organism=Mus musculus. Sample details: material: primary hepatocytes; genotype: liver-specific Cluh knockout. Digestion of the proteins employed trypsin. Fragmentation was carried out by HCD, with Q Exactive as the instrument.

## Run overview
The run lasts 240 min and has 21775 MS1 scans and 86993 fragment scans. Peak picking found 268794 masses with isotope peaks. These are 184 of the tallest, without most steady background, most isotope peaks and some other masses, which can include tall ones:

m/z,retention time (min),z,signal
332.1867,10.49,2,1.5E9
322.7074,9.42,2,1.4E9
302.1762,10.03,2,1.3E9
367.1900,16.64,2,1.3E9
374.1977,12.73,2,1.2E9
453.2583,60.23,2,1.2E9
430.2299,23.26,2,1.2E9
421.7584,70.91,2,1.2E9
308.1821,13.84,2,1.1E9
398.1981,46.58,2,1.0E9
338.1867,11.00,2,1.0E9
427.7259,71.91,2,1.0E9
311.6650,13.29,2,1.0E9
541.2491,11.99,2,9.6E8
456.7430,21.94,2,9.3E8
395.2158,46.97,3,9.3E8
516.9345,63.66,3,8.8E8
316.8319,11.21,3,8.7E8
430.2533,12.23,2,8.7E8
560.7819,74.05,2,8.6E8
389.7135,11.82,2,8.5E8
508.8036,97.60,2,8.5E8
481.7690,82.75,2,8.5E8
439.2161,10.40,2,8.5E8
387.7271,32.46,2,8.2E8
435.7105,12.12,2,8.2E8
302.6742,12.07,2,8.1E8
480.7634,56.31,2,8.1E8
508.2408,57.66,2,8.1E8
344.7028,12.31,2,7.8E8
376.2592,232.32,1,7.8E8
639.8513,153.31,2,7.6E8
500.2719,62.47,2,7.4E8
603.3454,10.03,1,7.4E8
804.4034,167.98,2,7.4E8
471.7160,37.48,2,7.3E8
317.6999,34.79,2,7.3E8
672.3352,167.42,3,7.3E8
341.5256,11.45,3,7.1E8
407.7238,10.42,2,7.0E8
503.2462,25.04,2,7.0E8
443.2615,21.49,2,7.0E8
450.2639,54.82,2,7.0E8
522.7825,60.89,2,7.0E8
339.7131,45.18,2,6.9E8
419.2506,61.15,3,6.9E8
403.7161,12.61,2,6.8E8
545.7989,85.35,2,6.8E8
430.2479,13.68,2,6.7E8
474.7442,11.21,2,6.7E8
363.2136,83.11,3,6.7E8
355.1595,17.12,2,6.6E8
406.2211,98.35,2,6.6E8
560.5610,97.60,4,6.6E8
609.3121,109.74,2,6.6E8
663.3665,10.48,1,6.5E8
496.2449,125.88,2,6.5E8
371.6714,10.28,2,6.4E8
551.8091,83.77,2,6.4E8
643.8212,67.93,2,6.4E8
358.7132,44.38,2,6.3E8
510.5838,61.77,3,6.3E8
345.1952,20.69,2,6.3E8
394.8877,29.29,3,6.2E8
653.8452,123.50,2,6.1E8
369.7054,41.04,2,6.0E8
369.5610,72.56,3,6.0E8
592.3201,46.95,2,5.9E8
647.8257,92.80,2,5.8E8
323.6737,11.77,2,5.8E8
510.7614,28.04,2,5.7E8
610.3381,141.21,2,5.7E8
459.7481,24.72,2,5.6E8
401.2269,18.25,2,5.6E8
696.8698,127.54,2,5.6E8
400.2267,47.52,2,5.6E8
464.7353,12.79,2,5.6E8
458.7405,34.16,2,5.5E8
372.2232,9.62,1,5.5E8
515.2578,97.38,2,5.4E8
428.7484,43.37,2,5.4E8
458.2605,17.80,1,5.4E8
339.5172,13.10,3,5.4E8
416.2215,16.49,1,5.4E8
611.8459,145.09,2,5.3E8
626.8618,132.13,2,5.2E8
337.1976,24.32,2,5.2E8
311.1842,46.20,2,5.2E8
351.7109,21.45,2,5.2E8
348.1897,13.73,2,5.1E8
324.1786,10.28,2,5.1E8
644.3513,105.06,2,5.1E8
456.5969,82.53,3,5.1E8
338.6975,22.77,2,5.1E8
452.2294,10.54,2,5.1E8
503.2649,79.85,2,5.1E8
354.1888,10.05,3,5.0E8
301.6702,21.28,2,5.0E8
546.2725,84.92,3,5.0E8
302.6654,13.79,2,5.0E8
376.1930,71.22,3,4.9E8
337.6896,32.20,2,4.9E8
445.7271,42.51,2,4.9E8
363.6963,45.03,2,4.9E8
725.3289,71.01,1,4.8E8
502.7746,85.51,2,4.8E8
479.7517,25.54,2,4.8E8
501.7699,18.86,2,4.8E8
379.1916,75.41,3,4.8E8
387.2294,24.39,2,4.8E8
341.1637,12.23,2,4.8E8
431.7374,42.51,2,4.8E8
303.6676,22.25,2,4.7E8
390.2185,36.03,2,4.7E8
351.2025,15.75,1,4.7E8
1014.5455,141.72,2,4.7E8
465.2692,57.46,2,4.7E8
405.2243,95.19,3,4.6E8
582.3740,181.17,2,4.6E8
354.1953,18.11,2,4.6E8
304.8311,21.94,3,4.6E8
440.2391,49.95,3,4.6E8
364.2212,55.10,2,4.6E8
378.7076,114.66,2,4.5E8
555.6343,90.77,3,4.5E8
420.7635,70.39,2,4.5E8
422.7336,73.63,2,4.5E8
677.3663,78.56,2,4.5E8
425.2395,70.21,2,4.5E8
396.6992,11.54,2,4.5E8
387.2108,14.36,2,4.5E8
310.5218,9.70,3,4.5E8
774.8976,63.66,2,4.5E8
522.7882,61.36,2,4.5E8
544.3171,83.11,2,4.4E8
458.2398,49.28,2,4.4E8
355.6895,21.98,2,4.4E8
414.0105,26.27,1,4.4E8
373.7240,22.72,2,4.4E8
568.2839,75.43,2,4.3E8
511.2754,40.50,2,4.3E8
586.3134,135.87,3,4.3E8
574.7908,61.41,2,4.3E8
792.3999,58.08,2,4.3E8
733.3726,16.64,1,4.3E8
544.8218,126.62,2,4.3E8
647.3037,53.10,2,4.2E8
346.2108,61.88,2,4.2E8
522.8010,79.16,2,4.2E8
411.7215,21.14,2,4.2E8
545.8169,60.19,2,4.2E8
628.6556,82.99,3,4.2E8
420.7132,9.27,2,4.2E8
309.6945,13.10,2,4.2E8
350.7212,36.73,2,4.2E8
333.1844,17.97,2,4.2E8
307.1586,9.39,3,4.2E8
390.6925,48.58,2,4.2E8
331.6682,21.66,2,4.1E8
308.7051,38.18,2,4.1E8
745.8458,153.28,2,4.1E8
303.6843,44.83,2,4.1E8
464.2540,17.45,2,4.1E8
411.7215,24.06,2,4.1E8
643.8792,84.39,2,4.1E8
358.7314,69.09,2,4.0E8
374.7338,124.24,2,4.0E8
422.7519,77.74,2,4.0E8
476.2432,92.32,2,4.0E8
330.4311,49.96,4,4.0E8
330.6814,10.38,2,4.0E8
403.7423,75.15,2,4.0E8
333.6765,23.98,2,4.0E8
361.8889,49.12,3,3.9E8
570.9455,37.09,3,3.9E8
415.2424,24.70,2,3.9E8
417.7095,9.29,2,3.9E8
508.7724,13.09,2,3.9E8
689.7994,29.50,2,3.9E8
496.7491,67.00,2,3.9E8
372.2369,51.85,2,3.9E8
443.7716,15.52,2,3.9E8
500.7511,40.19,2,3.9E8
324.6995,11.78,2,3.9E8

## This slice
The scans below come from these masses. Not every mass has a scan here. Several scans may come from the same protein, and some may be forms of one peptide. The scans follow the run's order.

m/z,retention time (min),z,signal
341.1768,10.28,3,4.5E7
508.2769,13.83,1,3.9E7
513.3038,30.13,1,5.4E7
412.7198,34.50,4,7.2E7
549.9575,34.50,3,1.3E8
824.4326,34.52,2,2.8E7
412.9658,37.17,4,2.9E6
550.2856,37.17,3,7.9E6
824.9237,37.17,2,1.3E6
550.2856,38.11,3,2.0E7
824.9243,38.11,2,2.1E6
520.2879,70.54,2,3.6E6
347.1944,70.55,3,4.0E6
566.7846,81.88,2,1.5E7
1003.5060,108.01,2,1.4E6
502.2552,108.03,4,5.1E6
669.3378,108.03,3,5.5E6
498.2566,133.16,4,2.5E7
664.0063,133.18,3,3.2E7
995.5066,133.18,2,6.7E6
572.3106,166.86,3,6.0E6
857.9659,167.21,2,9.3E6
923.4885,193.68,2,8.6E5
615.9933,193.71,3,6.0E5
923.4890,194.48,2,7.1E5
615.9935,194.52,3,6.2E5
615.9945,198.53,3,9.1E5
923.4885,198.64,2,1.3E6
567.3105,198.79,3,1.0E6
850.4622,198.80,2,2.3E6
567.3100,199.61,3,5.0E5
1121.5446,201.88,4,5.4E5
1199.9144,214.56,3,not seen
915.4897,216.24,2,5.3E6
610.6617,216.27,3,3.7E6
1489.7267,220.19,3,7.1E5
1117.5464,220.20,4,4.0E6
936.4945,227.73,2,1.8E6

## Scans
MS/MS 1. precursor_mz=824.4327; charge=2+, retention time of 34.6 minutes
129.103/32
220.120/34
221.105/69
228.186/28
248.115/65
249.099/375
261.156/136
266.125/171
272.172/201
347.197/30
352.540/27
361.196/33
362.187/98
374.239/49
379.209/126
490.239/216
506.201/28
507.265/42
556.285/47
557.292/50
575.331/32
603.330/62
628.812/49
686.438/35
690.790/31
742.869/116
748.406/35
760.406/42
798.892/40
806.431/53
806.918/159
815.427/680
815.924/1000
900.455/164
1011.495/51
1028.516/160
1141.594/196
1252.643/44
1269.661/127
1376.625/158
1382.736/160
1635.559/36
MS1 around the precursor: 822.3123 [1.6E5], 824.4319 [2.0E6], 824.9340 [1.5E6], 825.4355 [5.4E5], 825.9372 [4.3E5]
Peptide: QHLQIQSSQSHLNK
Confidence: very strong
Peak annotations:
- precursor-17^2+, 815.924
- precursor-18^2+, 815.427
- b2-17, 249.099
- b4-17, 490.239
- y10, 1141.594
- b2, 266.125
- y8, 900.455
- y12, 1382.736
- y9, 1028.516
- y2, 261.156
- y11, 1269.661
- b3, 379.209
- b13-17^2+, 742.869
- b3-17, 362.187
- b2-18, 248.115
- b5-17, 603.330
- y9-17, 1011.495
- b11-18^2+, 628.812
- y3, 374.239
- y11-17, 1252.643
- b4, 507.265
- y13^2+, 760.406
- b6, 748.406
- b3-18, 361.196
- y1-18, 129.103

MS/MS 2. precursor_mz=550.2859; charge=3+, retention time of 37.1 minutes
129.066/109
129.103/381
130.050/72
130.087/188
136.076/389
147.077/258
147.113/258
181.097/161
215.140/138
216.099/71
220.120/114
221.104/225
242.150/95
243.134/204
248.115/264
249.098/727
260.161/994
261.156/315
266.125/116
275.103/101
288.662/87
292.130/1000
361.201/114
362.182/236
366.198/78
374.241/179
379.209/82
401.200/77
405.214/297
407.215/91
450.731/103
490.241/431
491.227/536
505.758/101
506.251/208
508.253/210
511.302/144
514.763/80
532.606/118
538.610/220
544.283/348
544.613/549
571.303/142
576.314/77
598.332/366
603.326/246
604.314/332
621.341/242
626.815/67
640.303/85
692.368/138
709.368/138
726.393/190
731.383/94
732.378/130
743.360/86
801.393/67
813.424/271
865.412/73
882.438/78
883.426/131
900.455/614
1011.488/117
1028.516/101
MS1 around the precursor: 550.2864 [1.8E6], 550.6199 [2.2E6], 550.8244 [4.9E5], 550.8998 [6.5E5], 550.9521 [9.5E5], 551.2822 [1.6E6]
Relative to scan 1, the neutral mass is about 0.99 Da heavier. Recurring here: scan 1's b2, b3, y2, y3, y8 and y9. Shifted by that mass: scan 1's b4 to 508.253.
Peptide: QHLQ[Deamidated]IQSSQSHLNK
Confidence: very strong
Peak annotations:
- b2-17, 249.098
- y8, 900.455
- precursor-17^3+, 544.613
- b4-17, 491.227
- b4-18, 490.241
- y1-18, 129.103
- y5, 598.332
- precursor-18^3+, 544.283
- b5-17, 604.314
- y2, 261.156
- y7, 813.424
- b2-18, 248.115
- y1, 147.113
- b5-18, 603.326
- b5, 621.341
- b3-17, 362.182
- b4, 508.253
- y9-17^2+, 506.251
- LQ[Deamidated] internal, 243.134
- y6, 726.393
- y1-17, 130.087
- y3, 374.241
- y4, 511.302
- y10^2+, 571.303
- y12^2+, 692.368
- LQ[Deamidated]-28 internal, 215.140
- y6-17, 709.368
- y8-17, 883.426
- y9-17, 1011.488
- b2, 266.125
- b3-18, 361.201
- y8^2+, 450.731
- y9, 1028.516
- y9-18^2+, 505.758
- IQ internal, 242.150
- b6-18, 731.383
- y7^2+, 407.215
- b13-17^2+, 743.360
- b3, 379.209
- y9^2+, 514.763
- y8-18, 882.438
- b6-18^2+, 366.198
- QS internal, 216.099
- y11-18^2+, 626.815

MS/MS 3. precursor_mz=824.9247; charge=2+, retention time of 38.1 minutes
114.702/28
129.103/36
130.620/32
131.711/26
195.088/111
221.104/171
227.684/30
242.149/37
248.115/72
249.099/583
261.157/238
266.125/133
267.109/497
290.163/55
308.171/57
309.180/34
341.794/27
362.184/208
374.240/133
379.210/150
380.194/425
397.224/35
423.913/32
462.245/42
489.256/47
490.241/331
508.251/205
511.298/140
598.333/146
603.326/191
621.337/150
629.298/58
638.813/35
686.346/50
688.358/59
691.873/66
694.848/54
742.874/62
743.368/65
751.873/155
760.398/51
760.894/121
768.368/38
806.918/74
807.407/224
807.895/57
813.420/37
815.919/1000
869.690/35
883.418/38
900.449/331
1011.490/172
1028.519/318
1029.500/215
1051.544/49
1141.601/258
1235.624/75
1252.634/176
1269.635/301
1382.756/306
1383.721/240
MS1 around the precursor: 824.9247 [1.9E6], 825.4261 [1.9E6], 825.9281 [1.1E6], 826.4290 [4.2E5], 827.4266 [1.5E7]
Same neutral mass as scan 2, in a different charge state. A modification may sit on another residue here, which would move the fragments between the two sites. Shared peaks include that scan's b5, y2, y3, y4, y5, y7, y8 and y9.
Peptide: Q[Deamidated]HLQIQSSQSHLNK
Confidence: very strong
Peak annotations:
- precursor-18^2+, 815.919
- b2-18, 249.099
- b2, 267.109
- b3, 380.194
- b4-18, 490.241
- y8, 900.449
- y9, 1028.519
- y12, 1382.756
- y10, 1141.601
- y2, 261.157
- b3-18, 362.184
- b4, 508.251
- b5-18, 603.326
- y11-17, 1252.634
- y9-17, 1011.490
- b13^2+, 751.873
- HLQ internal, 379.210
- b5, 621.337
- y5, 598.333
- y4, 511.298
- y3, 374.240
- y12^2+, 691.873
- b13-17^2+, 743.368
- b13-18^2+, 742.874
- b11-18^2+, 629.298
- b12^2+, 694.848
- y13^2+, 760.398
- b12-17^2+, 686.346
- y8-17, 883.418
- y7, 813.420
- LQ internal, 242.149
- y1-18, 129.103

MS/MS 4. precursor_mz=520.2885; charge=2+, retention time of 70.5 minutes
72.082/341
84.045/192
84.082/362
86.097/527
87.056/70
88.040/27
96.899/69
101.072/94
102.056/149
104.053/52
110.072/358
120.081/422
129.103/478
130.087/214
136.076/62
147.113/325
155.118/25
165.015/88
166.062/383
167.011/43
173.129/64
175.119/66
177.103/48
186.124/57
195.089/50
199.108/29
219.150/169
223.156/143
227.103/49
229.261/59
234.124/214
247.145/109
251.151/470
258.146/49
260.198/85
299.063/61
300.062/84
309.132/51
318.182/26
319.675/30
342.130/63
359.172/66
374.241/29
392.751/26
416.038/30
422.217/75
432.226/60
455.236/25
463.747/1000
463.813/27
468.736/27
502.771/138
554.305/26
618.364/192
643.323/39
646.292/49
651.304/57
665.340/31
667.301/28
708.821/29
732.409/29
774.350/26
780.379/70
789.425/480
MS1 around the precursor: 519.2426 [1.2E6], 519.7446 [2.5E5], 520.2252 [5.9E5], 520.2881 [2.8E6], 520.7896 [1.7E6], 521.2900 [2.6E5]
Peptide: IHGNPFNLK
Confidence: very strong
Peak annotations:
- y8^2+, 463.747
- imm. L/I, 86.097
- y7, 789.425
- y1-18, 129.103
- b2, 251.151
- imm. F, 120.081
- imm. K-17, 84.082
- imm. H, 110.072
- y1, 147.113
- y1-17, 130.087
- y5, 618.364
- a2, 223.156
- y2, 260.198
- b4, 422.217
- imm. N, 87.056
- b7, 780.379
- NPF internal, 359.172
- HGN internal, 309.132
- HG internal, 195.089
- y3, 374.241
- y6, 732.409
- y8-17^2+, 455.236

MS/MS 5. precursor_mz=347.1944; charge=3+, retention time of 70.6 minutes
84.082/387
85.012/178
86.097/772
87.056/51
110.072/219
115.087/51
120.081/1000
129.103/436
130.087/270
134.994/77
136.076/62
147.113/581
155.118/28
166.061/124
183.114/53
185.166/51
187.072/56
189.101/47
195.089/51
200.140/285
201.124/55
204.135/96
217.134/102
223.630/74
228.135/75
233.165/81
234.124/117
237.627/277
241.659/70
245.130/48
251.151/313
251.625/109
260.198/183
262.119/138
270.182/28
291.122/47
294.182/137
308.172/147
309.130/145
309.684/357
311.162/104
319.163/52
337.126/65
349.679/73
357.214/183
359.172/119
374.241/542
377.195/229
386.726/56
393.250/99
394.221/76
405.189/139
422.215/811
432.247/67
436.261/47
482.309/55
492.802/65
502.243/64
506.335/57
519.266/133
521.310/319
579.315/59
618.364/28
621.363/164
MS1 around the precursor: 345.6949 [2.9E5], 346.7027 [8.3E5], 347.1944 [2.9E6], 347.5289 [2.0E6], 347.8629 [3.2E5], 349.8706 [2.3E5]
Same neutral mass as scan 4, in a different charge state and at about the same time. The peaks in common include scan 4's b2, b4, y1, y2, y3 and y5.
Peptide: IHGNPFNLK
Confidence: very strong
Peak annotations:
- imm. F, 120.081
- b4, 422.215
- imm. L/I, 86.097
- y1, 147.113
- y3, 374.241
- y1-18, 129.103
- imm. K-17, 84.082
- y5^2+, 309.684
- y4, 521.310
- b2, 251.151
- NL-28 internal, 200.140
- y1-17, 130.087
- imm. H, 110.072
- y2, 260.198
- y3-17, 357.214
- b3, 308.172
- HGN internal, 309.130
- b4-17, 405.189
- FN internal, 262.119
- b5, 519.266
- NPF internal, 359.172
- FN-28 internal, 234.124
- b5-17^2+, 251.625
- PF-28 internal, 217.134
- a4, 394.221
- NL internal, 228.135
- b5-17, 502.243
- HG internal, 195.089
- imm. N, 87.056
- PF internal, 245.130
- y5, 618.364

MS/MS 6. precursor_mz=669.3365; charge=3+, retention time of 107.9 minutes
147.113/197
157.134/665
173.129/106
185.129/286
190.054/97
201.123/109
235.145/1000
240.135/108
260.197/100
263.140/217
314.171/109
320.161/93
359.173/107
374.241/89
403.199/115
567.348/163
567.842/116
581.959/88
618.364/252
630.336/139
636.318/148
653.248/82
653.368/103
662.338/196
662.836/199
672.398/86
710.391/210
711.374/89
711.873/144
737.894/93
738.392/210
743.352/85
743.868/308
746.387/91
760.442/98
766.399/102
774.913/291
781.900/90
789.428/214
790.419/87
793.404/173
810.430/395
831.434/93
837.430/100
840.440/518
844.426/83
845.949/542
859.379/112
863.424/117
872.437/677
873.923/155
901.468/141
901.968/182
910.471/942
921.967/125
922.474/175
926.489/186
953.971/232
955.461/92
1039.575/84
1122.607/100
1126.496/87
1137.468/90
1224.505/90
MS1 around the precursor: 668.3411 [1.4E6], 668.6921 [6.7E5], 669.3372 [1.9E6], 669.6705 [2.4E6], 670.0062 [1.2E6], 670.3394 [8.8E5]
Against scan 4, this peptide measures about 966.43 Da heavier. The peaks in common include that scan's y1, y2, y3, y5 and y7.
Peptide: VYGTVYHM[Oxidation]IHGNPFNLK
Confidence: very strong
Peak annotations:
- a2, 235.145
- y15^2+, 872.437
- y15-64^2+, 840.440
- y12^2+, 743.868
- y5, 618.364
- y16^2+, 953.971
- b2, 263.140
- y7, 789.428
- y11^2+ iso1, 662.836
- y1, 147.113
- y11^2+, 662.338
- y8, 926.489
- y16-64^2+ iso1, 922.474
- y13^2+, 793.404
- y16^3+, 636.318
- y12-64^2+, 711.873
- y11-64^2+, 630.336
- y16-64^2+, 921.967
- y15-18^2+, 863.424
- b4-18, 403.199
- NPF internal, 359.173
- y2, 260.197
- y10-64, 1122.607
- b3, 320.161
- y3, 374.241
- y15^3+, 581.959
- b13^2+, 743.352
- y9, 1039.575

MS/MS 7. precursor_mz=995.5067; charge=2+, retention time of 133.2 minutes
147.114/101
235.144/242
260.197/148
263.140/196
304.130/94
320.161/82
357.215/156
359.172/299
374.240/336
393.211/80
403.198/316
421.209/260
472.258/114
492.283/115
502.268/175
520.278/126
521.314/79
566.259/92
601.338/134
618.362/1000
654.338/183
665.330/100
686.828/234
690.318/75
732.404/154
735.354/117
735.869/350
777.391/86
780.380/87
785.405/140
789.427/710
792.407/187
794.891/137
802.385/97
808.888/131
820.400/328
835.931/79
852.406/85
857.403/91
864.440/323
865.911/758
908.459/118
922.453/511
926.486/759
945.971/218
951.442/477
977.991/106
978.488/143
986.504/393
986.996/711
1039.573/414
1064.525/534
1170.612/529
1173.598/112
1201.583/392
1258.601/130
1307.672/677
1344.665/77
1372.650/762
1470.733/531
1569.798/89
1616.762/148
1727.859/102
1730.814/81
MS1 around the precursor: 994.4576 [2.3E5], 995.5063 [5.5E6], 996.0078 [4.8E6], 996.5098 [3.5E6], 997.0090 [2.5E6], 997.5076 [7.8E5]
Against scan 6, the neutral mass is about 15.99 Da lighter. The peaks in common include scan 6's b3, y1, y2, y3, y5, y7, y8 and y9. Shifted by that mass, divided by the ion's charge: scan 6's b13^2+ to 735.354, y11^2+ to 654.338, y12^2+ to 735.869, y13^2+ to 785.405, y15^2+ to 864.440.
Peptide: VYGTVYHMIHGNPFNLK
Confidence: very strong
Peak annotations:
- y5, 618.362
- b12, 1372.650
- y8, 926.486
- b15^2+, 865.911
- precursor-17^2+, 986.996
- y7, 789.427
- y11, 1307.672
- b9, 1064.525
- y12, 1470.733
- y10, 1170.612
- b16^2+, 922.453
- b8, 951.442
- y9, 1039.573
- precursor-18^2+, 986.504
- b10, 1201.583
- y12^2+, 735.869
- y3, 374.240
- b7, 820.400
- y15^2+, 864.440
- b4-18, 403.198
- NPF internal, 359.172
- b4, 421.209
- a2, 235.144
- b12^2+, 686.828
- y16^2+, 945.971
- b2, 263.140
- a7, 792.407
- y11^2+, 654.338
- b5-18, 502.268
- y3-17, 357.215
- y6, 732.404
- y2, 260.197
- b14, 1616.762
- y13^2+, 785.405
- y5-17, 601.338
- b14^2+, 808.888
- b11, 1258.601
- b5, 520.278
- b13^2+, 735.354
- a5, 492.283
- PFNL internal, 472.258
- y15, 1727.859
- y1, 147.114
- b6-18, 665.330
- b7-18, 802.385
- b15-17^2+, 857.403
- y13, 1569.798
- b3, 320.161
- b15, 1730.814
- a4, 393.211
- y14^2+, 835.931
- y4, 521.314

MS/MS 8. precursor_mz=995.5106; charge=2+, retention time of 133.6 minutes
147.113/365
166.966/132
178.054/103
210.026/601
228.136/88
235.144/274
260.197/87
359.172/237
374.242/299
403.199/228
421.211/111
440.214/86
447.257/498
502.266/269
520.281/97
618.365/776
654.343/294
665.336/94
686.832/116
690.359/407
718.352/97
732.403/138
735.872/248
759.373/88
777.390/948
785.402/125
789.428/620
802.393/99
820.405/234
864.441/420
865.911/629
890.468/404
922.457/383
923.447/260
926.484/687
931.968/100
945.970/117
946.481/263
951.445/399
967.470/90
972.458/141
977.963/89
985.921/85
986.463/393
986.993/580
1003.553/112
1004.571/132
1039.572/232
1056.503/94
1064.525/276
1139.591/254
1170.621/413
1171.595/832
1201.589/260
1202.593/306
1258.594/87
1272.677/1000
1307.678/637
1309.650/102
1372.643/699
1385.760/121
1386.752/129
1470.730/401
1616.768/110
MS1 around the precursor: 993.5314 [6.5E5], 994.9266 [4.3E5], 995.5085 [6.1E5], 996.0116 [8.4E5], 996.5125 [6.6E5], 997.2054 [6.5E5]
Same precursor as scan 7 and at about the same time. Recurring here: scan 7's y10, y11, y11^2+, y12, y12^2+, y13^2+, y15^2+ and y16^2+.
Peptide: VYGTVYHMIHGNPFNLK
Confidence: strong
Peak annotations:
- y5, 618.365
- b12, 1372.643
- y8, 926.484
- y11, 1307.678
- b15^2+, 865.911
- y7, 789.428
- precursor-17^2+, 986.993
- y15^2+, 864.441
- y10, 1170.621
- y12, 1470.730
- b8, 951.445
- b16^2+, 922.457
- y1, 147.113
- b10 iso1, 1202.593
- y3, 374.242
- y11^2+, 654.343
- b9, 1064.525
- a2, 235.144
- b5-18, 502.266
- a8, 923.447
- b10, 1201.589
- y12^2+, 735.872
- NPF internal, 359.172
- b7, 820.405
- y9, 1039.572
- b4-18, 403.199
- y6, 732.403
- y13^2+, 785.402
- y16^2+, 945.970
- b12^2+, 686.832
- b4, 421.211
- b14, 1616.768
- b7-18, 802.393
- b5, 520.281
- b6-18, 665.336
- NL internal, 228.136
- b11, 1258.594
- y2, 260.197

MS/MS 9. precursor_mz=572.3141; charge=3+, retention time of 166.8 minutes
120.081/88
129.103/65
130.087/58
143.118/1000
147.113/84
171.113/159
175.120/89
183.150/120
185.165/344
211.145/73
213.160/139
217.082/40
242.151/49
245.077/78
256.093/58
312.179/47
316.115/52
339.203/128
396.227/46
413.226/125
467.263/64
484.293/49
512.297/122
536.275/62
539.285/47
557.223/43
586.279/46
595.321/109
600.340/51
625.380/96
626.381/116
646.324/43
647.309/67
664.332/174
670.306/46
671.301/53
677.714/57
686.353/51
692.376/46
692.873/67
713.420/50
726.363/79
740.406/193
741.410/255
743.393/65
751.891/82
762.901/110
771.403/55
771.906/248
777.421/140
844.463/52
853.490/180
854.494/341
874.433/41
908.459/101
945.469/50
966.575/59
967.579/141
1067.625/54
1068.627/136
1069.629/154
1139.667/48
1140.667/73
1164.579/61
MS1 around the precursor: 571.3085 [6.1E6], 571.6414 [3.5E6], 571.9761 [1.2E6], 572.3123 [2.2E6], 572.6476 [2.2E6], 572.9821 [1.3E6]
Peptide: IVPLQGAQMLQM[Oxidation]LEK
Confidence: very strong
Peak annotations:
- a2, 185.165
- y5, 664.332
- y6, 777.421
- b2, 213.160
- y7, 908.459
- y1, 147.113
- y13^2+, 751.891
- y5-17, 647.309
- y1-18, 129.103
- y4, 536.275
- y10, 1164.579
- y1-17, 130.087
- y7-64, 844.463
- y5-64, 600.340
- y6-64, 713.420
- y5-18, 646.324
Probable co-eluting peptide: GIGTDEATIIDIVTHR (3+, m/z 570.97): b2 171.113, y1 175.120, y2 312.179, y3 413.226, y4 512.297, y5 625.380, y6 740.406, y7 853.490, y8 966.575, y9 1067.625

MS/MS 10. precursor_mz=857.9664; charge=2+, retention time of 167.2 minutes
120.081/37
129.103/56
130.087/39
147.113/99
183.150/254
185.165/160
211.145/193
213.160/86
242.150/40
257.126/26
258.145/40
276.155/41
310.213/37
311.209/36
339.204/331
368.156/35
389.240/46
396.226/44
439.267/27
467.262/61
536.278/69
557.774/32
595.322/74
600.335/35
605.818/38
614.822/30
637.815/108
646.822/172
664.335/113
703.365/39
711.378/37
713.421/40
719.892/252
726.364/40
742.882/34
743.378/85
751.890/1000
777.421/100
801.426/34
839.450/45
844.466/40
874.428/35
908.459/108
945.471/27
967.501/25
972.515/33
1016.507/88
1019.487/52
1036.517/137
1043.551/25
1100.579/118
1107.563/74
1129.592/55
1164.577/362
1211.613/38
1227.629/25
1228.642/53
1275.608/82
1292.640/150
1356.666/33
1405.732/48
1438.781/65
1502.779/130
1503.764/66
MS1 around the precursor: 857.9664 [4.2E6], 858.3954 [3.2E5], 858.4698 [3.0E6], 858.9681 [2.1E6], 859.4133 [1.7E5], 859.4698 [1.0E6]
The same neutral mass as scan 9, in a different charge state and at about the same time. Shared peaks include scan 9's b2, y1, y4, y5, y6, y7, y10 and y13^2+.
Peptide: IVPLQGAQMLQM[Oxidation]LEK
Confidence: very strong
Peak annotations:
- y13^2+, 751.890
- y10, 1164.577
- PLQ internal, 339.204
- PL-28 internal, 183.150
- y13-64^2+, 719.892
- PL internal, 211.145
- y11^2+, 646.822
- a2, 185.165
- y11, 1292.640
- y8, 1036.517
- y13, 1502.779
- y10-64, 1100.579
- y5, 664.335
- y7, 908.459
- y11-18^2+, 637.815
- y6, 777.421
- y1, 147.113
- b2, 213.160
- y13-17^2+, 743.378
- y11-17, 1275.608
- y9, 1107.563
- PLQGAQ internal, 595.322
- y4, 536.278
- y13-64, 1438.781
- PLQGA internal, 467.262
- y1-18, 129.103
- y11-64, 1228.642
- y8-17, 1019.487
- y12, 1405.732
- y3, 389.240
- PLQG internal, 396.226
- y2, 276.155
- y6-64, 713.421
- y2-18, 258.145
- LQ internal, 242.150
- y7-64, 844.466
- y1-17, 130.087
- y12^2+, 703.365
- b3, 310.213
- y5-64, 600.335
- y14^2+, 801.426
- y13-18^2+, 742.882
- y8-64, 972.515
- y11-64^2+, 614.822
- QGA internal, 257.126
- y9-64, 1043.551

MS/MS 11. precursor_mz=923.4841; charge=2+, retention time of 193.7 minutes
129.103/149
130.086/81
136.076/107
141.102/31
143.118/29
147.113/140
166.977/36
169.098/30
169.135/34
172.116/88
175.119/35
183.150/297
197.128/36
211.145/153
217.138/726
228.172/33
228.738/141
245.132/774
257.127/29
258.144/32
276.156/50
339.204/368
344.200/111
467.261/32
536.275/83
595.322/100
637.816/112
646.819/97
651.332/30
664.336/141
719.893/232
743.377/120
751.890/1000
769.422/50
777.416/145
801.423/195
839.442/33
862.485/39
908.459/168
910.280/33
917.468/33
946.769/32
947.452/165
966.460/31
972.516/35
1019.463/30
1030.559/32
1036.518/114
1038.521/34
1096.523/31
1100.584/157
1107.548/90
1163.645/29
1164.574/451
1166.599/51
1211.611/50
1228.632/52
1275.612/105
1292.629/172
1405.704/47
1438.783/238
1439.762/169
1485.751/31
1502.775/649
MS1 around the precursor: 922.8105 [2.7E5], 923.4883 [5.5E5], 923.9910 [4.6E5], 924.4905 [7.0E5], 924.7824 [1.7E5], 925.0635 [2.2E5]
Compared with scan 9, the neutral mass is about 131.03 Da heavier. Recurring here: that scan's y1, y4, y5, y6, y7, y10 and y13^2+. Shifted by that mass: scan 9's b2 to 344.200 (b3 here).
Peptide: MIVPLQGAQMLQM[Oxidation]LEK
Confidence: very strong
Peak annotations:
- y13^2+, 751.890
- b2, 245.132
- a2, 217.138
- y13, 1502.775
- y10, 1164.574
- PLQ internal, 339.204
- PL-28 internal, 183.150
- y13-64, 1438.783
- y13-64^2+, 719.893
- y14^2+, 801.423
- y11, 1292.629
- y7, 908.459
- y10-64, 1100.584
- PL internal, 211.145
- y1-18, 129.103
- y6, 777.416
- y5, 664.336
- y1, 147.113
- y13-17^2+, 743.377
- y8, 1036.518
- y11-18^2+, 637.816
- b3, 344.200
- y11-17, 1275.612
- PLQGAQ internal, 595.322
- y11^2+, 646.819
- y9, 1107.548
- y4, 536.275
- y1-17, 130.086
- y11-64, 1228.632
- y2, 276.156
- y14-64^2+, 769.422
- y12, 1405.704
- VP internal, 197.128
- y8-64, 972.516
- VP-28 internal, 169.135
- y2-18, 258.144
- PLQGA internal, 467.261
- y13-17, 1485.751
- QGA internal, 257.127

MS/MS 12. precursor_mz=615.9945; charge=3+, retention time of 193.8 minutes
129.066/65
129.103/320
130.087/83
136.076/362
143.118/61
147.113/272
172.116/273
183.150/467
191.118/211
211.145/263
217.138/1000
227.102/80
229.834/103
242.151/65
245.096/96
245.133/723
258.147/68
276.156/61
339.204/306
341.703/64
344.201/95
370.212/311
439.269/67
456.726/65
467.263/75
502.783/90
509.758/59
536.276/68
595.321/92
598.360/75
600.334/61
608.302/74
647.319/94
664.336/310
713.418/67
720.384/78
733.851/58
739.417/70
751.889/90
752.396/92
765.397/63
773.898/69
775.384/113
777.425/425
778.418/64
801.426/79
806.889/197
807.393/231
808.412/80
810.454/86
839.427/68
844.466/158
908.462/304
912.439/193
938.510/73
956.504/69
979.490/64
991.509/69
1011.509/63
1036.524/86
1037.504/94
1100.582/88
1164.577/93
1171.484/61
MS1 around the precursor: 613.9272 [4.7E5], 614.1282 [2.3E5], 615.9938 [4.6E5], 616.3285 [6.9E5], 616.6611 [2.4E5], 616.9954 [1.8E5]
Same neutral mass as scan 11, in a different charge state and at about the same time. The peaks in common include scan 11's y4, y5, y6, y7, y8, y10, y13^2+ and y14^2+.
Peptide: MIVPLQGAQMLQM[Oxidation]LEK
Confidence: very strong
Peak annotations:
- a2, 217.138
- b2, 245.133
- PL-28 internal, 183.150
- y6, 777.425
- y1-18, 129.103
- LQGA internal, 370.212
- y5, 664.336
- PLQ internal, 339.204
- y7, 908.462
- y1, 147.113
- PL internal, 211.145
- y7-64, 844.466
- b3, 344.201
- y10, 1164.577
- PLQGAQ internal, 595.321
- y13^2+ iso1, 752.396
- y13^2+, 751.889
- y10-64, 1100.582
- y8, 1036.524
- b8, 810.454
- y1-17, 130.087
- y14^2+, 801.426
- PLQGA internal, 467.263
- b9, 938.510
- b7, 739.417
- y4, 536.276
- y2-18, 258.147
- y6-64, 713.418
- GA internal, 129.066
- LQ internal, 242.151
- y2, 276.156
- y5-64, 600.334
- y8-18^2+, 509.758

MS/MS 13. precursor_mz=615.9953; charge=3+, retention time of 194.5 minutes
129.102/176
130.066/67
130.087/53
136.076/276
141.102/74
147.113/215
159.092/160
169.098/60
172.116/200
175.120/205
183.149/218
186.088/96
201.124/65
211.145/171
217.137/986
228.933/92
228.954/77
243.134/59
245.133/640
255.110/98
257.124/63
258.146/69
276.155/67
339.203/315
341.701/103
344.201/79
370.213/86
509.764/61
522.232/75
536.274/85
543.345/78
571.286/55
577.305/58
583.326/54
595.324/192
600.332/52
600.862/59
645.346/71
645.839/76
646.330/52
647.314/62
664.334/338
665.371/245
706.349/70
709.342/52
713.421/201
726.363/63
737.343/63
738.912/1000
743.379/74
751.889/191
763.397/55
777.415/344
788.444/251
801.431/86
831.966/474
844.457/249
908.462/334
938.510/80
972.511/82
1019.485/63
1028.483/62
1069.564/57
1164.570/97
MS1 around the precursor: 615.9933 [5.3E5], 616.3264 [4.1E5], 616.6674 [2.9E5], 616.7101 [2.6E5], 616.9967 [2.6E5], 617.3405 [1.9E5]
Same precursor as scan 12. The peaks in common include that scan's y2, y4, y5, y6, y7, y10, y13^2+ and y14^2+.
Peptide: MIVPLQGAQMLQM[Oxidation]LEK
Confidence: very strong
Peak annotations:
- a2, 217.137
- b2, 245.133
- y6, 777.415
- y5, 664.334
- y7, 908.462
- PLQ internal, 339.203
- y7-64, 844.457
- b6-17, 665.371
- PL-28 internal, 183.149
- y1, 147.113
- y6-64, 713.421
- PLQGAQ internal, 595.324
- y13^2+, 751.889
- y1-18, 129.102
- PL internal, 211.145
- y10, 1164.570
- QG internal, 186.088
- y14^2+, 801.431
- y4, 536.274
- b9, 938.510
- b3, 344.201
- y13-17^2+, 743.379
- y2-18, 258.146
- y2-17^2+, 130.066
- y2, 276.155
- y8-17, 1019.485
- QGA internal, 257.124
- y5-17, 647.314
- y8-18^2+, 509.764
- LE internal, 243.134
- b10, 1069.564
- y1-17, 130.087
- y5-64, 600.332
- y5-18, 646.330

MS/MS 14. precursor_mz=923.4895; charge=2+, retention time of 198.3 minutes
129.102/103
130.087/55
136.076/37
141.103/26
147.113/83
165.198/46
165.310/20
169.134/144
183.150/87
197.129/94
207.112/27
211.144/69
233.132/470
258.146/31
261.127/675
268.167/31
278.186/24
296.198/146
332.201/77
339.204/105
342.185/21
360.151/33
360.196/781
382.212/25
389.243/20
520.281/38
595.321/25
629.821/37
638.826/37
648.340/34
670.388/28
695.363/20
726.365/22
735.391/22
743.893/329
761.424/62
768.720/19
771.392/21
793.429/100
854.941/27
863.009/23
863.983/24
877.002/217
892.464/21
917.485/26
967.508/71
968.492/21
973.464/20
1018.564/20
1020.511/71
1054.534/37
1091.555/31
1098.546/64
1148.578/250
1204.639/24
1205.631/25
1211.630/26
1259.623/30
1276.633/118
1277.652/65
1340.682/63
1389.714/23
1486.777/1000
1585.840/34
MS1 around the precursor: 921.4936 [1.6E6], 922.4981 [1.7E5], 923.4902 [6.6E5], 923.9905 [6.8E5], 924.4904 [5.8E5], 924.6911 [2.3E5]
Peptide: M[Oxidation]IVPLQGAQMLQMLEK
Confidence: very strong
Peak annotations:
- y13, 1486.777
- b3, 360.196
- b2, 261.127
- a2, 233.132
- y13^2+, 743.893
- y10, 1148.578
- b3-64, 296.198
- y11, 1276.633
- PLQ internal, 339.204
- y1-18, 129.102
- y14^2+, 793.429
- b2-64, 197.129
- PL-28 internal, 183.150
- y1, 147.113
- a3, 332.201
- y8, 1020.511
- PL internal, 211.144
- y6, 761.424
- y1-17, 130.087
- y4, 520.281
- y11-18^2+, 629.821
- y11^2+, 638.826
- y14, 1585.840
- y5, 648.340
- y2-18, 258.146
- y9, 1091.555
- y11-17, 1259.623
- PLQGAQ internal, 595.321
- y12, 1389.714
- y13-17^2+, 735.391
- b3-18, 342.185
- y7, 892.464
- y3, 389.243
- y12^2+, 695.363

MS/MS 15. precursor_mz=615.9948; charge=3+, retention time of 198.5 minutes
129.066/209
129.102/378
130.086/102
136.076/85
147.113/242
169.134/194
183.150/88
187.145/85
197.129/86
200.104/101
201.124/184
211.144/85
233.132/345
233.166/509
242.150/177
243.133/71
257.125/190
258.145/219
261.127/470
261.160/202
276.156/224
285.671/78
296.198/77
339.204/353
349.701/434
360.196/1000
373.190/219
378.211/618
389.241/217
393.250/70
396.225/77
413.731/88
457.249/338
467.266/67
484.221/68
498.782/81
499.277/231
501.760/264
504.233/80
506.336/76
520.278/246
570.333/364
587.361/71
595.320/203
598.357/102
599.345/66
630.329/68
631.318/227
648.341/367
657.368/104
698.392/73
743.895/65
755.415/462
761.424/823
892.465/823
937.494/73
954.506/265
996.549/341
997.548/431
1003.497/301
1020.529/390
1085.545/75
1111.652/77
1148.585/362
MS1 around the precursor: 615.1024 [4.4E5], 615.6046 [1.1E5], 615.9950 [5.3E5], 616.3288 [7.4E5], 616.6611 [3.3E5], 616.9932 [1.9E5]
Same neutral mass as scan 14, at another charge and at about the same time. The peaks in common include that scan's y3, y4, y5, y6, y7, y8, y10 and y13^2+.
Peptide: M[Oxidation]IVPLQGAQMLQMLEK
Confidence: very strong
Peak annotations:
- b3, 360.196
- y7, 892.465
- y6, 761.424
- b2, 261.127
- b7, 755.415
- y8, 1020.529
- y1-18, 129.102
- y5, 648.341
- b5, 570.333
- y10, 1148.585
- PLQ internal, 339.204
- a2, 233.132
- b4, 457.249
- y8-17, 1003.497
- b9, 954.506
- y8-18^2+, 501.760
- y4, 520.278
- y1, 147.113
- y5-17, 631.318
- y2, 276.156
- y2-18, 258.145
- QML internal, 373.190
- y3, 389.241
- GA internal, 129.066
- PLQGAQ internal, 595.320
- QGA internal, 257.125
- LQ internal, 242.150
- y1-17, 130.086
- AQ internal, 200.104
- PL-28 internal, 183.150
- b2-64, 197.129
- PL internal, 211.144
- MLQM internal, 504.233
- b3-64, 296.198
- PLQG internal, 396.225
- b5-64, 506.336
- b10, 1085.545
- b6, 698.392
- LE internal, 243.133
- b4-64, 393.250
- y5-18, 630.329
- y13^2+, 743.895

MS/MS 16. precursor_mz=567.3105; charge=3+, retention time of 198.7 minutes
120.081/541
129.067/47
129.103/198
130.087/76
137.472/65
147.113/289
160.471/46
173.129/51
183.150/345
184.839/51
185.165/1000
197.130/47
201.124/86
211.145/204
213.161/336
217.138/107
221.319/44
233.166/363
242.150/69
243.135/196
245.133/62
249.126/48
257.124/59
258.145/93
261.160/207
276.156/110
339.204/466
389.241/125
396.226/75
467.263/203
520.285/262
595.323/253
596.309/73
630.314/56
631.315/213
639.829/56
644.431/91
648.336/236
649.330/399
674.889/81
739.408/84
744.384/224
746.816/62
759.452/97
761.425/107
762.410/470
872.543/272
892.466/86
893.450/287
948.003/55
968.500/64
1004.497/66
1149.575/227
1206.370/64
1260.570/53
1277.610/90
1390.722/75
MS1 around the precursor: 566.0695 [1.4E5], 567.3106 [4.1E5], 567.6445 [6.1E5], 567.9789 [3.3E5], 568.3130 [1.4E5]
Relative to scan 10, this peptide measures about 15.01 Da lighter. Recurring here: that scan's b2, y1, y2 and y3. Moved by the same mass: scan 10's y5 to 649.330, y6 to 762.410, y7 to 893.450, y10 to 1149.575, y11 to 1277.610.
Peptide: IVPLQGAQMLQ[Deamidated]MLEK
Confidence: strong
Peak annotations:
- a2, 185.165
- y6, 762.410
- PLQ internal, 339.204
- y5, 649.330
- PL-28 internal, 183.150
- b2, 213.161
- y1, 147.113
- y7, 893.450
- y4, 520.285
- PLQGAQ internal, 595.323
- y10, 1149.575
- y13^2+, 744.384
- y5-18, 631.315
- PL internal, 211.145
- PLQGA internal, 467.263
- y1-18, 129.103
- LQ[Deamidated] internal, 243.135
- y3, 389.241
- y2, 276.156
- ML-28 internal, 217.138
- y2-18, 258.145
- y11, 1277.610
- y1-17, 130.087
- y12, 1390.722
- PLQG internal, 396.226
- LQ internal, 242.150
- y8-17, 1004.497
- ML internal, 245.133
- QGA internal, 257.124
- y11-18^2+, 630.314
- GA internal, 129.067
- VP internal, 197.130

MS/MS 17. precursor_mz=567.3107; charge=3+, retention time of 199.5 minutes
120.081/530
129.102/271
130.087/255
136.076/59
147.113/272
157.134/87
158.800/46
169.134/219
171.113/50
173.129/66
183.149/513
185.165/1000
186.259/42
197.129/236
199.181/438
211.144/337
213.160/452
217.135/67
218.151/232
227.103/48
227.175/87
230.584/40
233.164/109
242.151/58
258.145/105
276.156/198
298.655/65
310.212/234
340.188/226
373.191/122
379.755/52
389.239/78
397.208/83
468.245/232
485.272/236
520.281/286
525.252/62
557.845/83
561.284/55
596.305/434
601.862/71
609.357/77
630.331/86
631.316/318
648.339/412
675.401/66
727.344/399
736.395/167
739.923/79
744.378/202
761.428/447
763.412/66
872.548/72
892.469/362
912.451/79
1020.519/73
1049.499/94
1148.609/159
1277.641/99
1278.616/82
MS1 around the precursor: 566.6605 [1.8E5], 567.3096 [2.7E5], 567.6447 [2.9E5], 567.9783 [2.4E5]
Same precursor as scan 16. A modification may sit on another residue here, which would move the fragments between the two sites. The peaks in common include that scan's b2, y1, y2, y3, y4 and y13^2+.
Peptide: IVPLQ[Deamidated]GAQMLQMLEK
Confidence: strong
Peak annotations:
- a2, 185.165
- PL-28 internal, 183.149
- b2, 213.160
- y6, 761.428
- PLQ[Deamidated]GAQ internal, 596.305
- y5, 648.339
- y7, 892.469
- PL internal, 211.144
- y5-17, 631.316
- y4, 520.281
- y1, 147.113
- y1-18, 129.102
- y1-17, 130.087
- VP internal, 197.129
- b3, 310.212
- PLQ[Deamidated]GA internal, 468.245
- PLQ[Deamidated] internal, 340.188
- VP-28 internal, 169.134
- y13^2+, 744.378
- y2, 276.156
- QML internal, 373.191
- y2-18, 258.145
- y11, 1277.641
- y5-18, 630.331
- PLQ[Deamidated]G internal, 397.208
- y3, 389.239
- b6, 609.357
- y8, 1020.519
- LQ internal, 242.151

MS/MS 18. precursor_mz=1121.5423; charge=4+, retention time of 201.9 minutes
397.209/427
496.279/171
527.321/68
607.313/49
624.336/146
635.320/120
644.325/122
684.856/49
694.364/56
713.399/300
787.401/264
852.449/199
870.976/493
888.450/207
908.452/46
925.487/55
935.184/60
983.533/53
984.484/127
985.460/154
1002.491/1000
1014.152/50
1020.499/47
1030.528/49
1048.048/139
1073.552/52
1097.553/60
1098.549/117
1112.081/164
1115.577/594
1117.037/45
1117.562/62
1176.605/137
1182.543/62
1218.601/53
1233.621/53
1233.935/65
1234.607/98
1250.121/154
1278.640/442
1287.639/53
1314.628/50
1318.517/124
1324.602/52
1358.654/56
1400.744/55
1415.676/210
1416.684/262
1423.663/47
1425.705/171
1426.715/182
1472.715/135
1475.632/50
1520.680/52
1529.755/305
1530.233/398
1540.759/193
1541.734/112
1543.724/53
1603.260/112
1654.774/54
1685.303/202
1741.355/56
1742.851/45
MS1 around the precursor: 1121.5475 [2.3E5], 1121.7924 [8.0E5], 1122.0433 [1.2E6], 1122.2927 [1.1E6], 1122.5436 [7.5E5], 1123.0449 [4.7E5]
Peptide: ALVDKWPDFNTVVVRPQEQEM[Oxidation]TDDLDFYINTYQVYSK
Confidence: very strong
Peak annotations:
- y8, 1002.491
- y9, 1115.577
- b15^2+, 870.976
- y10, 1278.640
- y3, 397.209
- b6, 713.399
- y6, 787.401
- b24^2+, 1415.676
- y7, 888.450
- y11 iso1, 1426.715
- y11, 1425.705
- y4, 496.279
- b19^2+, 1112.081
- b21^2+, 1250.121
- y8-17, 985.460
- y5, 624.336
- b18^2+, 1048.048
- b20^2+, 1176.605
- y8-18, 984.484
- b11^2+, 644.325
- b11-18^2+, 635.320
- y9-17, 1098.549
- b27^2+, 1603.260
- b5, 527.321
- y9-18, 1097.553
- b29^2+, 1741.355
- b8, 925.487
- b11, 1287.639
- b17^2+, 983.533
- y5-17, 607.313
- b12-18^2+, 684.856
- b8-17, 908.452
- precursor-18^4+, 1117.037

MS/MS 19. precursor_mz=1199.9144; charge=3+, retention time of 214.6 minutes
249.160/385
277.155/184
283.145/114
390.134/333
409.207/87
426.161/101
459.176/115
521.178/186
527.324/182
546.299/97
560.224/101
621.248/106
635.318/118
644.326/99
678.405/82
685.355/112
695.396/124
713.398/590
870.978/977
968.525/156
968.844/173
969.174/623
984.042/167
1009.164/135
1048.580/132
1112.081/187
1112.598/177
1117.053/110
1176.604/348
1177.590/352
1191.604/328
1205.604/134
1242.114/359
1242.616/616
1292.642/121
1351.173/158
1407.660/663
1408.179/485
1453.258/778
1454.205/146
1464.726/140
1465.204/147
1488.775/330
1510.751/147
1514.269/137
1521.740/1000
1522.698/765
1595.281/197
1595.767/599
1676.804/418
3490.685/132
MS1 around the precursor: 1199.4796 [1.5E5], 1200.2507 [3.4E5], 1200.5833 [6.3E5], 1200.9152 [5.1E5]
Against scan 18, this peptide measures about 885.42 Da lighter. Recurring here: that scan's b5, b6, b11^2+, b15^2+, b19^2+ and b20^2+.
Peptide: ALVDKWPDFNTVVVRPQEQEMTDDLDFYIN
Confidence: strong
Peak annotations:
- b26^2+, 1521.740
- b15^2+, 870.978
- b24^2+, 1407.660
- b21^2+ iso1, 1242.616
- b6, 713.398
- b28^2+, 1676.804
- b21^2+, 1242.114
- b20^2+, 1176.604
- b27^2+, 1595.281
- b19^2+, 1112.081
- b5, 527.324
- b6-18, 695.396
- b22^2+, 1292.642
- b11-18^2+, 635.318
- DDLD internal, 459.176
- b12-17^2+, 685.355
- b11^2+, 644.326
- y3, 409.207

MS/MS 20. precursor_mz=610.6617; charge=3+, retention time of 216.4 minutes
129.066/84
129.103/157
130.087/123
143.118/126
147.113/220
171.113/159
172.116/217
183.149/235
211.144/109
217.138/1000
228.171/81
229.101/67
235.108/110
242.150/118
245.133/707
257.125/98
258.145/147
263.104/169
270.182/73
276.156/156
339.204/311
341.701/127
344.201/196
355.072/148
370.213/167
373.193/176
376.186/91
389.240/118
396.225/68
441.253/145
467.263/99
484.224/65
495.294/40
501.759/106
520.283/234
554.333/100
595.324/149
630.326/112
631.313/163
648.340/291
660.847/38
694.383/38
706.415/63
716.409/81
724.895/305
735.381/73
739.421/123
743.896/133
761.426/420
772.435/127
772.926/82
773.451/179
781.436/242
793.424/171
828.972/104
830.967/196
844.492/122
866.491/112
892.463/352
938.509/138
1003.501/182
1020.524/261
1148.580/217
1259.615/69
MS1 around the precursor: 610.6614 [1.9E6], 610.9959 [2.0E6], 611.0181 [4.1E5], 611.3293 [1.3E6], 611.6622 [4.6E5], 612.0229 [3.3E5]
Relative to scan 11, the neutral mass is about 15.99 Da lighter. Recurring here: that scan's b2, b3, y1 and y2. Moved by the same mass: scan 11's y4 to 520.283, y5 to 648.340, y6 to 761.426, y7 to 892.463, y8 to 1020.524.
Peptide: MIVPLQGAQMLQMLEK
Confidence: very strong
Peak annotations:
- a2, 217.138
- b2, 245.133
- y6, 761.426
- y7, 892.463
- PLQ internal, 339.204
- y5, 648.340
- y8, 1020.524
- PL-28 internal, 183.149
- y4, 520.283
- y1, 147.113
- y10, 1148.580
- b3, 344.201
- y8-17, 1003.501
- QML internal, 373.193
- y14^2+, 793.424
- y5-17, 631.313
- y1-18, 129.103
- y2, 276.156
- PLQGAQ internal, 595.324
- y2-18, 258.145
- b4, 441.253
- b9, 938.509
- y13^2+, 743.896
- b7, 739.421
- y1-17, 130.087
- LQ internal, 242.150
- y3, 389.240
- y5-18, 630.326
- PL internal, 211.144
- y8-18^2+, 501.759
- b5, 554.333
- PLQGA internal, 467.263
- QGA internal, 257.125
- GA internal, 129.066
- y13-17^2+, 735.381
- y11-17, 1259.615
- PLQG internal, 396.225

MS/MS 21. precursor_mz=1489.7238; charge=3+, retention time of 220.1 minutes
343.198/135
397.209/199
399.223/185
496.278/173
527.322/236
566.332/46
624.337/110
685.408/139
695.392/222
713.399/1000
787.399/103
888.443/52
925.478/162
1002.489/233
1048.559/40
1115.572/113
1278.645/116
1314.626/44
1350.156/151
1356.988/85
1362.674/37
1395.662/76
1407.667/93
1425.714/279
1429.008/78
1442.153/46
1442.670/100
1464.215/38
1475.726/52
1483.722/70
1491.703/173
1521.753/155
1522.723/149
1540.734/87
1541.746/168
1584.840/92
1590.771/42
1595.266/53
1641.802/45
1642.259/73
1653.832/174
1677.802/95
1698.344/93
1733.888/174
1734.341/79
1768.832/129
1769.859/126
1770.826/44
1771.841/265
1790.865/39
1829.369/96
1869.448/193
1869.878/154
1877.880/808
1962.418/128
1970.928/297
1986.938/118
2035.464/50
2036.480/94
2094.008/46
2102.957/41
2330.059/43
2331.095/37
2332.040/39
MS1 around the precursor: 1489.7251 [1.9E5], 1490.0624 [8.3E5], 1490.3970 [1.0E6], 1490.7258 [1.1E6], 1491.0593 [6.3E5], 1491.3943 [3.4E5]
Compared with scan 18, the neutral mass is about 15.99 Da lighter. Shared peaks include scan 18's y4, y5, y6, y7, y8, y9, y10 and y11. Shifted by that mass, divided by the ion's charge: that scan's b24^2+ to 1407.667, b27^2+ to 1595.266.
Peptide: ALVDKWPDFNTVVVRPQEQEMTDDLDFYINTYQVYSK
Confidence: very strong
Peak annotations:
- b6, 713.399
- y31^2+, 1877.880
- y32^2+, 1970.928
- y11, 1425.714
- y29^2+, 1771.841
- b5, 527.322
- y8, 1002.489
- b6-18, 695.392
- y3, 397.209
- b4, 399.223
- y13, 1653.832
- y24^2+, 1491.703
- y4, 496.278
- b8, 925.478
- b26^2+, 1521.753
- b23^2+, 1350.156
- y12-18, 1522.723
- a6, 685.408
- VDK internal, 343.198
- y14, 1768.832
- y32-17^2+, 1962.418
- y10, 1278.645
- y9, 1115.572
- y5, 624.337
- y6, 787.399
- y30^2+, 1829.369
- b24^2+, 1407.667
- b14, 1584.840
- y12, 1540.734
- precursor-18^3+, 1483.722
- b27^2+, 1595.266
- y7, 888.443
- y23^2+, 1442.153
- y26^2+, 1590.771
- b25^2+, 1464.215

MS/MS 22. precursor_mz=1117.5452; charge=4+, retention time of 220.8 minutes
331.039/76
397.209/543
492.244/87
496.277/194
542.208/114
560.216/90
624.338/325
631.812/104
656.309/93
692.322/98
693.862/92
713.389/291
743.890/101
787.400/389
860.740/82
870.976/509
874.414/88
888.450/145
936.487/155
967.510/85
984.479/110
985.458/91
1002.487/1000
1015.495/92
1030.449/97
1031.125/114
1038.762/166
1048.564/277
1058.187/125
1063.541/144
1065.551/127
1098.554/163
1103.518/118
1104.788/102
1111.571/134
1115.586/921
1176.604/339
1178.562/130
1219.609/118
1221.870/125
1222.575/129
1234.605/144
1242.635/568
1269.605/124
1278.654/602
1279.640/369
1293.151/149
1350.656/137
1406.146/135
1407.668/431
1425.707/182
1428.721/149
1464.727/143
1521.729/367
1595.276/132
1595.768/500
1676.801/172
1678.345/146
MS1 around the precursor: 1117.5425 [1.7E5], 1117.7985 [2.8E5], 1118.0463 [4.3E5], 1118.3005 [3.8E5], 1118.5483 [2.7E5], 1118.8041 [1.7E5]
Same neutral mass as scan 21, at another charge. Shared peaks include scan 21's y4, y5, y6, y7, y8, y9, y10 and y11.
Peptide: ALVDKWPDFNTVVVRPQEQEMTDDLDFYINTYQVYSK
Confidence: strong
Peak annotations:
- y8, 1002.487
- y9, 1115.586
- y10, 1278.654
- y3, 397.209
- b15^2+, 870.976
- b24^2+, 1407.668
- y6, 787.400
- b26^2+, 1521.729
- b20^2+, 1176.604
- y5, 624.338
- b6, 713.389
- y4, 496.277
- y11, 1425.707
- b28^2+, 1676.801
- y9-17, 1098.554
- y7, 888.450
- b27^2+, 1595.276
- y8-18, 984.479
- b12^2+, 693.862
- y8-17, 985.458
- YINT internal, 492.244

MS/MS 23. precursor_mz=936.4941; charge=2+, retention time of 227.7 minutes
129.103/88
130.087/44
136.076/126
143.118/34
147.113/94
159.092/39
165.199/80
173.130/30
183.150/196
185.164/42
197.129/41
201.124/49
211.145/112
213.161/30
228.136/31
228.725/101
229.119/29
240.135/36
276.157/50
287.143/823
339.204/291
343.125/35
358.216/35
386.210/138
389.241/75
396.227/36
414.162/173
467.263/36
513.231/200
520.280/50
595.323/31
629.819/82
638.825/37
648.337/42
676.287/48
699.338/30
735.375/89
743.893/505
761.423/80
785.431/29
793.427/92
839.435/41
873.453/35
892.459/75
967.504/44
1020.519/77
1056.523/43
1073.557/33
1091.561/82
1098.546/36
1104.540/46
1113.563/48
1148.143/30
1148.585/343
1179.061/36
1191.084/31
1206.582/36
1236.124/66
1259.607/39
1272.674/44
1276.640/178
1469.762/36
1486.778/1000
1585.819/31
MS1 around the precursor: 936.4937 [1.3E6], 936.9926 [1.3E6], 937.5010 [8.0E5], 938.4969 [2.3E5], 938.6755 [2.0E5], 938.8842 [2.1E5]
Relative to scan 20, the neutral mass is about 42.01 Da heavier. Shared peaks include scan 20's y4, y5, y6, y7, y8, y10, y13^2+ and y14^2+. Shifted by that mass: that scan's b2 to 287.143, b3 to 386.210.
Peptide: [Acetyl]-MIVPLQGAQMLQMLEK
Confidence: very strong
Peak annotations:
- y13, 1486.778
- b2, 287.143
- y13^2+, 743.893
- y10, 1148.585
- PLQ internal, 339.204
- PL-28 internal, 183.150
- y11, 1276.640
- b3, 386.210
- PL internal, 211.145
- y1, 147.113
- y14^2+, 793.427
- y13-17^2+, 735.375
- y1-18, 129.103
- y9, 1091.561
- y11-18^2+, 629.819
- y6, 761.423
- y8, 1020.519
- y7, 892.459
- y3, 389.241
- y2, 276.157
- y4, 520.280
- y1-17, 130.087
- IV-28 internal, 185.164
- y5, 648.337
- VP internal, 197.129
- y11-17, 1259.607
- y11^2+, 638.825
- y13-17, 1469.762
- PLQGA internal, 467.263
- PLQG internal, 396.227
- a3, 358.216
- y9-18, 1073.557
- PLQGAQ internal, 595.323
- IV internal, 213.161

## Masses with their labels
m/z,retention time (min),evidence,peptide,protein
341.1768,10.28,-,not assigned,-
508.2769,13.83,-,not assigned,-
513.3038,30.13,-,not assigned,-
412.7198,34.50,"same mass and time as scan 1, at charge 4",QHLQIQSSQSHLNK,Glyat
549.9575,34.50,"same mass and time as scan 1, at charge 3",QHLQIQSSQSHLNK,Glyat
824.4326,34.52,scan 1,QHLQIQSSQSHLNK,Glyat
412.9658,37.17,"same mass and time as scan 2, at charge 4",QHLQ[Deamidated]IQSSQSHLNK,Glyat
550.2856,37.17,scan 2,QHLQ[Deamidated]IQSSQSHLNK,Glyat
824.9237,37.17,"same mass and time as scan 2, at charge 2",QHLQ[Deamidated]IQSSQSHLNK,Glyat
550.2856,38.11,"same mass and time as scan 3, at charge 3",Q[Deamidated]HLQIQSSQSHLNK,Glyat
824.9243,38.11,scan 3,Q[Deamidated]HLQIQSSQSHLNK,Glyat
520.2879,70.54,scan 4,IHGNPFNLK,Glyat
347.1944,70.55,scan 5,IHGNPFNLK,Glyat
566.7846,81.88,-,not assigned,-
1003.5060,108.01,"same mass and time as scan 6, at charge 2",VYGTVYHM[Oxidation]IHGNPFNLK,Glyat
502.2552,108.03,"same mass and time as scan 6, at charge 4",VYGTVYHM[Oxidation]IHGNPFNLK,Glyat
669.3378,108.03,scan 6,VYGTVYHM[Oxidation]IHGNPFNLK,Glyat
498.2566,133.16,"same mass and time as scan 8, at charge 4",VYGTVYHMIHGNPFNLK,Glyat
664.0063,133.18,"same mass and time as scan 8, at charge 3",VYGTVYHMIHGNPFNLK,Glyat
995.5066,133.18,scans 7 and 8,VYGTVYHMIHGNPFNLK,Glyat
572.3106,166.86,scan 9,IVPLQGAQMLQM[Oxidation]LEK,Glyat
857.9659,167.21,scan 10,IVPLQGAQMLQM[Oxidation]LEK,Glyat
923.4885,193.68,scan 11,MIVPLQGAQMLQM[Oxidation]LEK,Glyat
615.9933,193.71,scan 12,MIVPLQGAQMLQM[Oxidation]LEK,Glyat
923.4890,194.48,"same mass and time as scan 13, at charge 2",MIVPLQGAQMLQM[Oxidation]LEK,Glyat
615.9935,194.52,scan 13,MIVPLQGAQMLQM[Oxidation]LEK,Glyat
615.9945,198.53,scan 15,M[Oxidation]IVPLQGAQMLQMLEK,Glyat
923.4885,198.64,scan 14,M[Oxidation]IVPLQGAQMLQMLEK,Glyat
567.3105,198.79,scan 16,IVPLQGAQMLQ[Deamidated]MLEK,Glyat
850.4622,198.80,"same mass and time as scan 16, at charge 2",IVPLQGAQMLQ[Deamidated]MLEK,Glyat
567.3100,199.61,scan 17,IVPLQ[Deamidated]GAQMLQMLEK,Glyat
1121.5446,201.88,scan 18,ALVDKWPDFNTVVVRPQEQEM[Oxidation]TDDLDFYINTYQVYSK,Glyat
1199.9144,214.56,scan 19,ALVDKWPDFNTVVVRPQEQEMTDDLDFYIN,Glyat
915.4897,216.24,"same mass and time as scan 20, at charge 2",MIVPLQGAQMLQMLEK,Glyat
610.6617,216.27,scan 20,MIVPLQGAQMLQMLEK,Glyat
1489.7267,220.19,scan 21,ALVDKWPDFNTVVVRPQEQEMTDDLDFYINTYQVYSK,Glyat
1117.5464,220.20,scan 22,ALVDKWPDFNTVVVRPQEQEMTDDLDFYINTYQVYSK,Glyat
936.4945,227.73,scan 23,[Acetyl]-MIVPLQGAQMLQMLEK,Glyat

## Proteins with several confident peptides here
- Scans 1, 2, 3, 4, 5, 6, 7, 8, 9, 10, 11, 12, 13, 14, 15, 16, 17, 18, 19, 20, 21, 22 and 23: 7 peptides of Glycine N-acyltransferase (Glyat, Q91XE0). These scans cover residues 1-16, 28-81 and 100-113 of its 296 residues.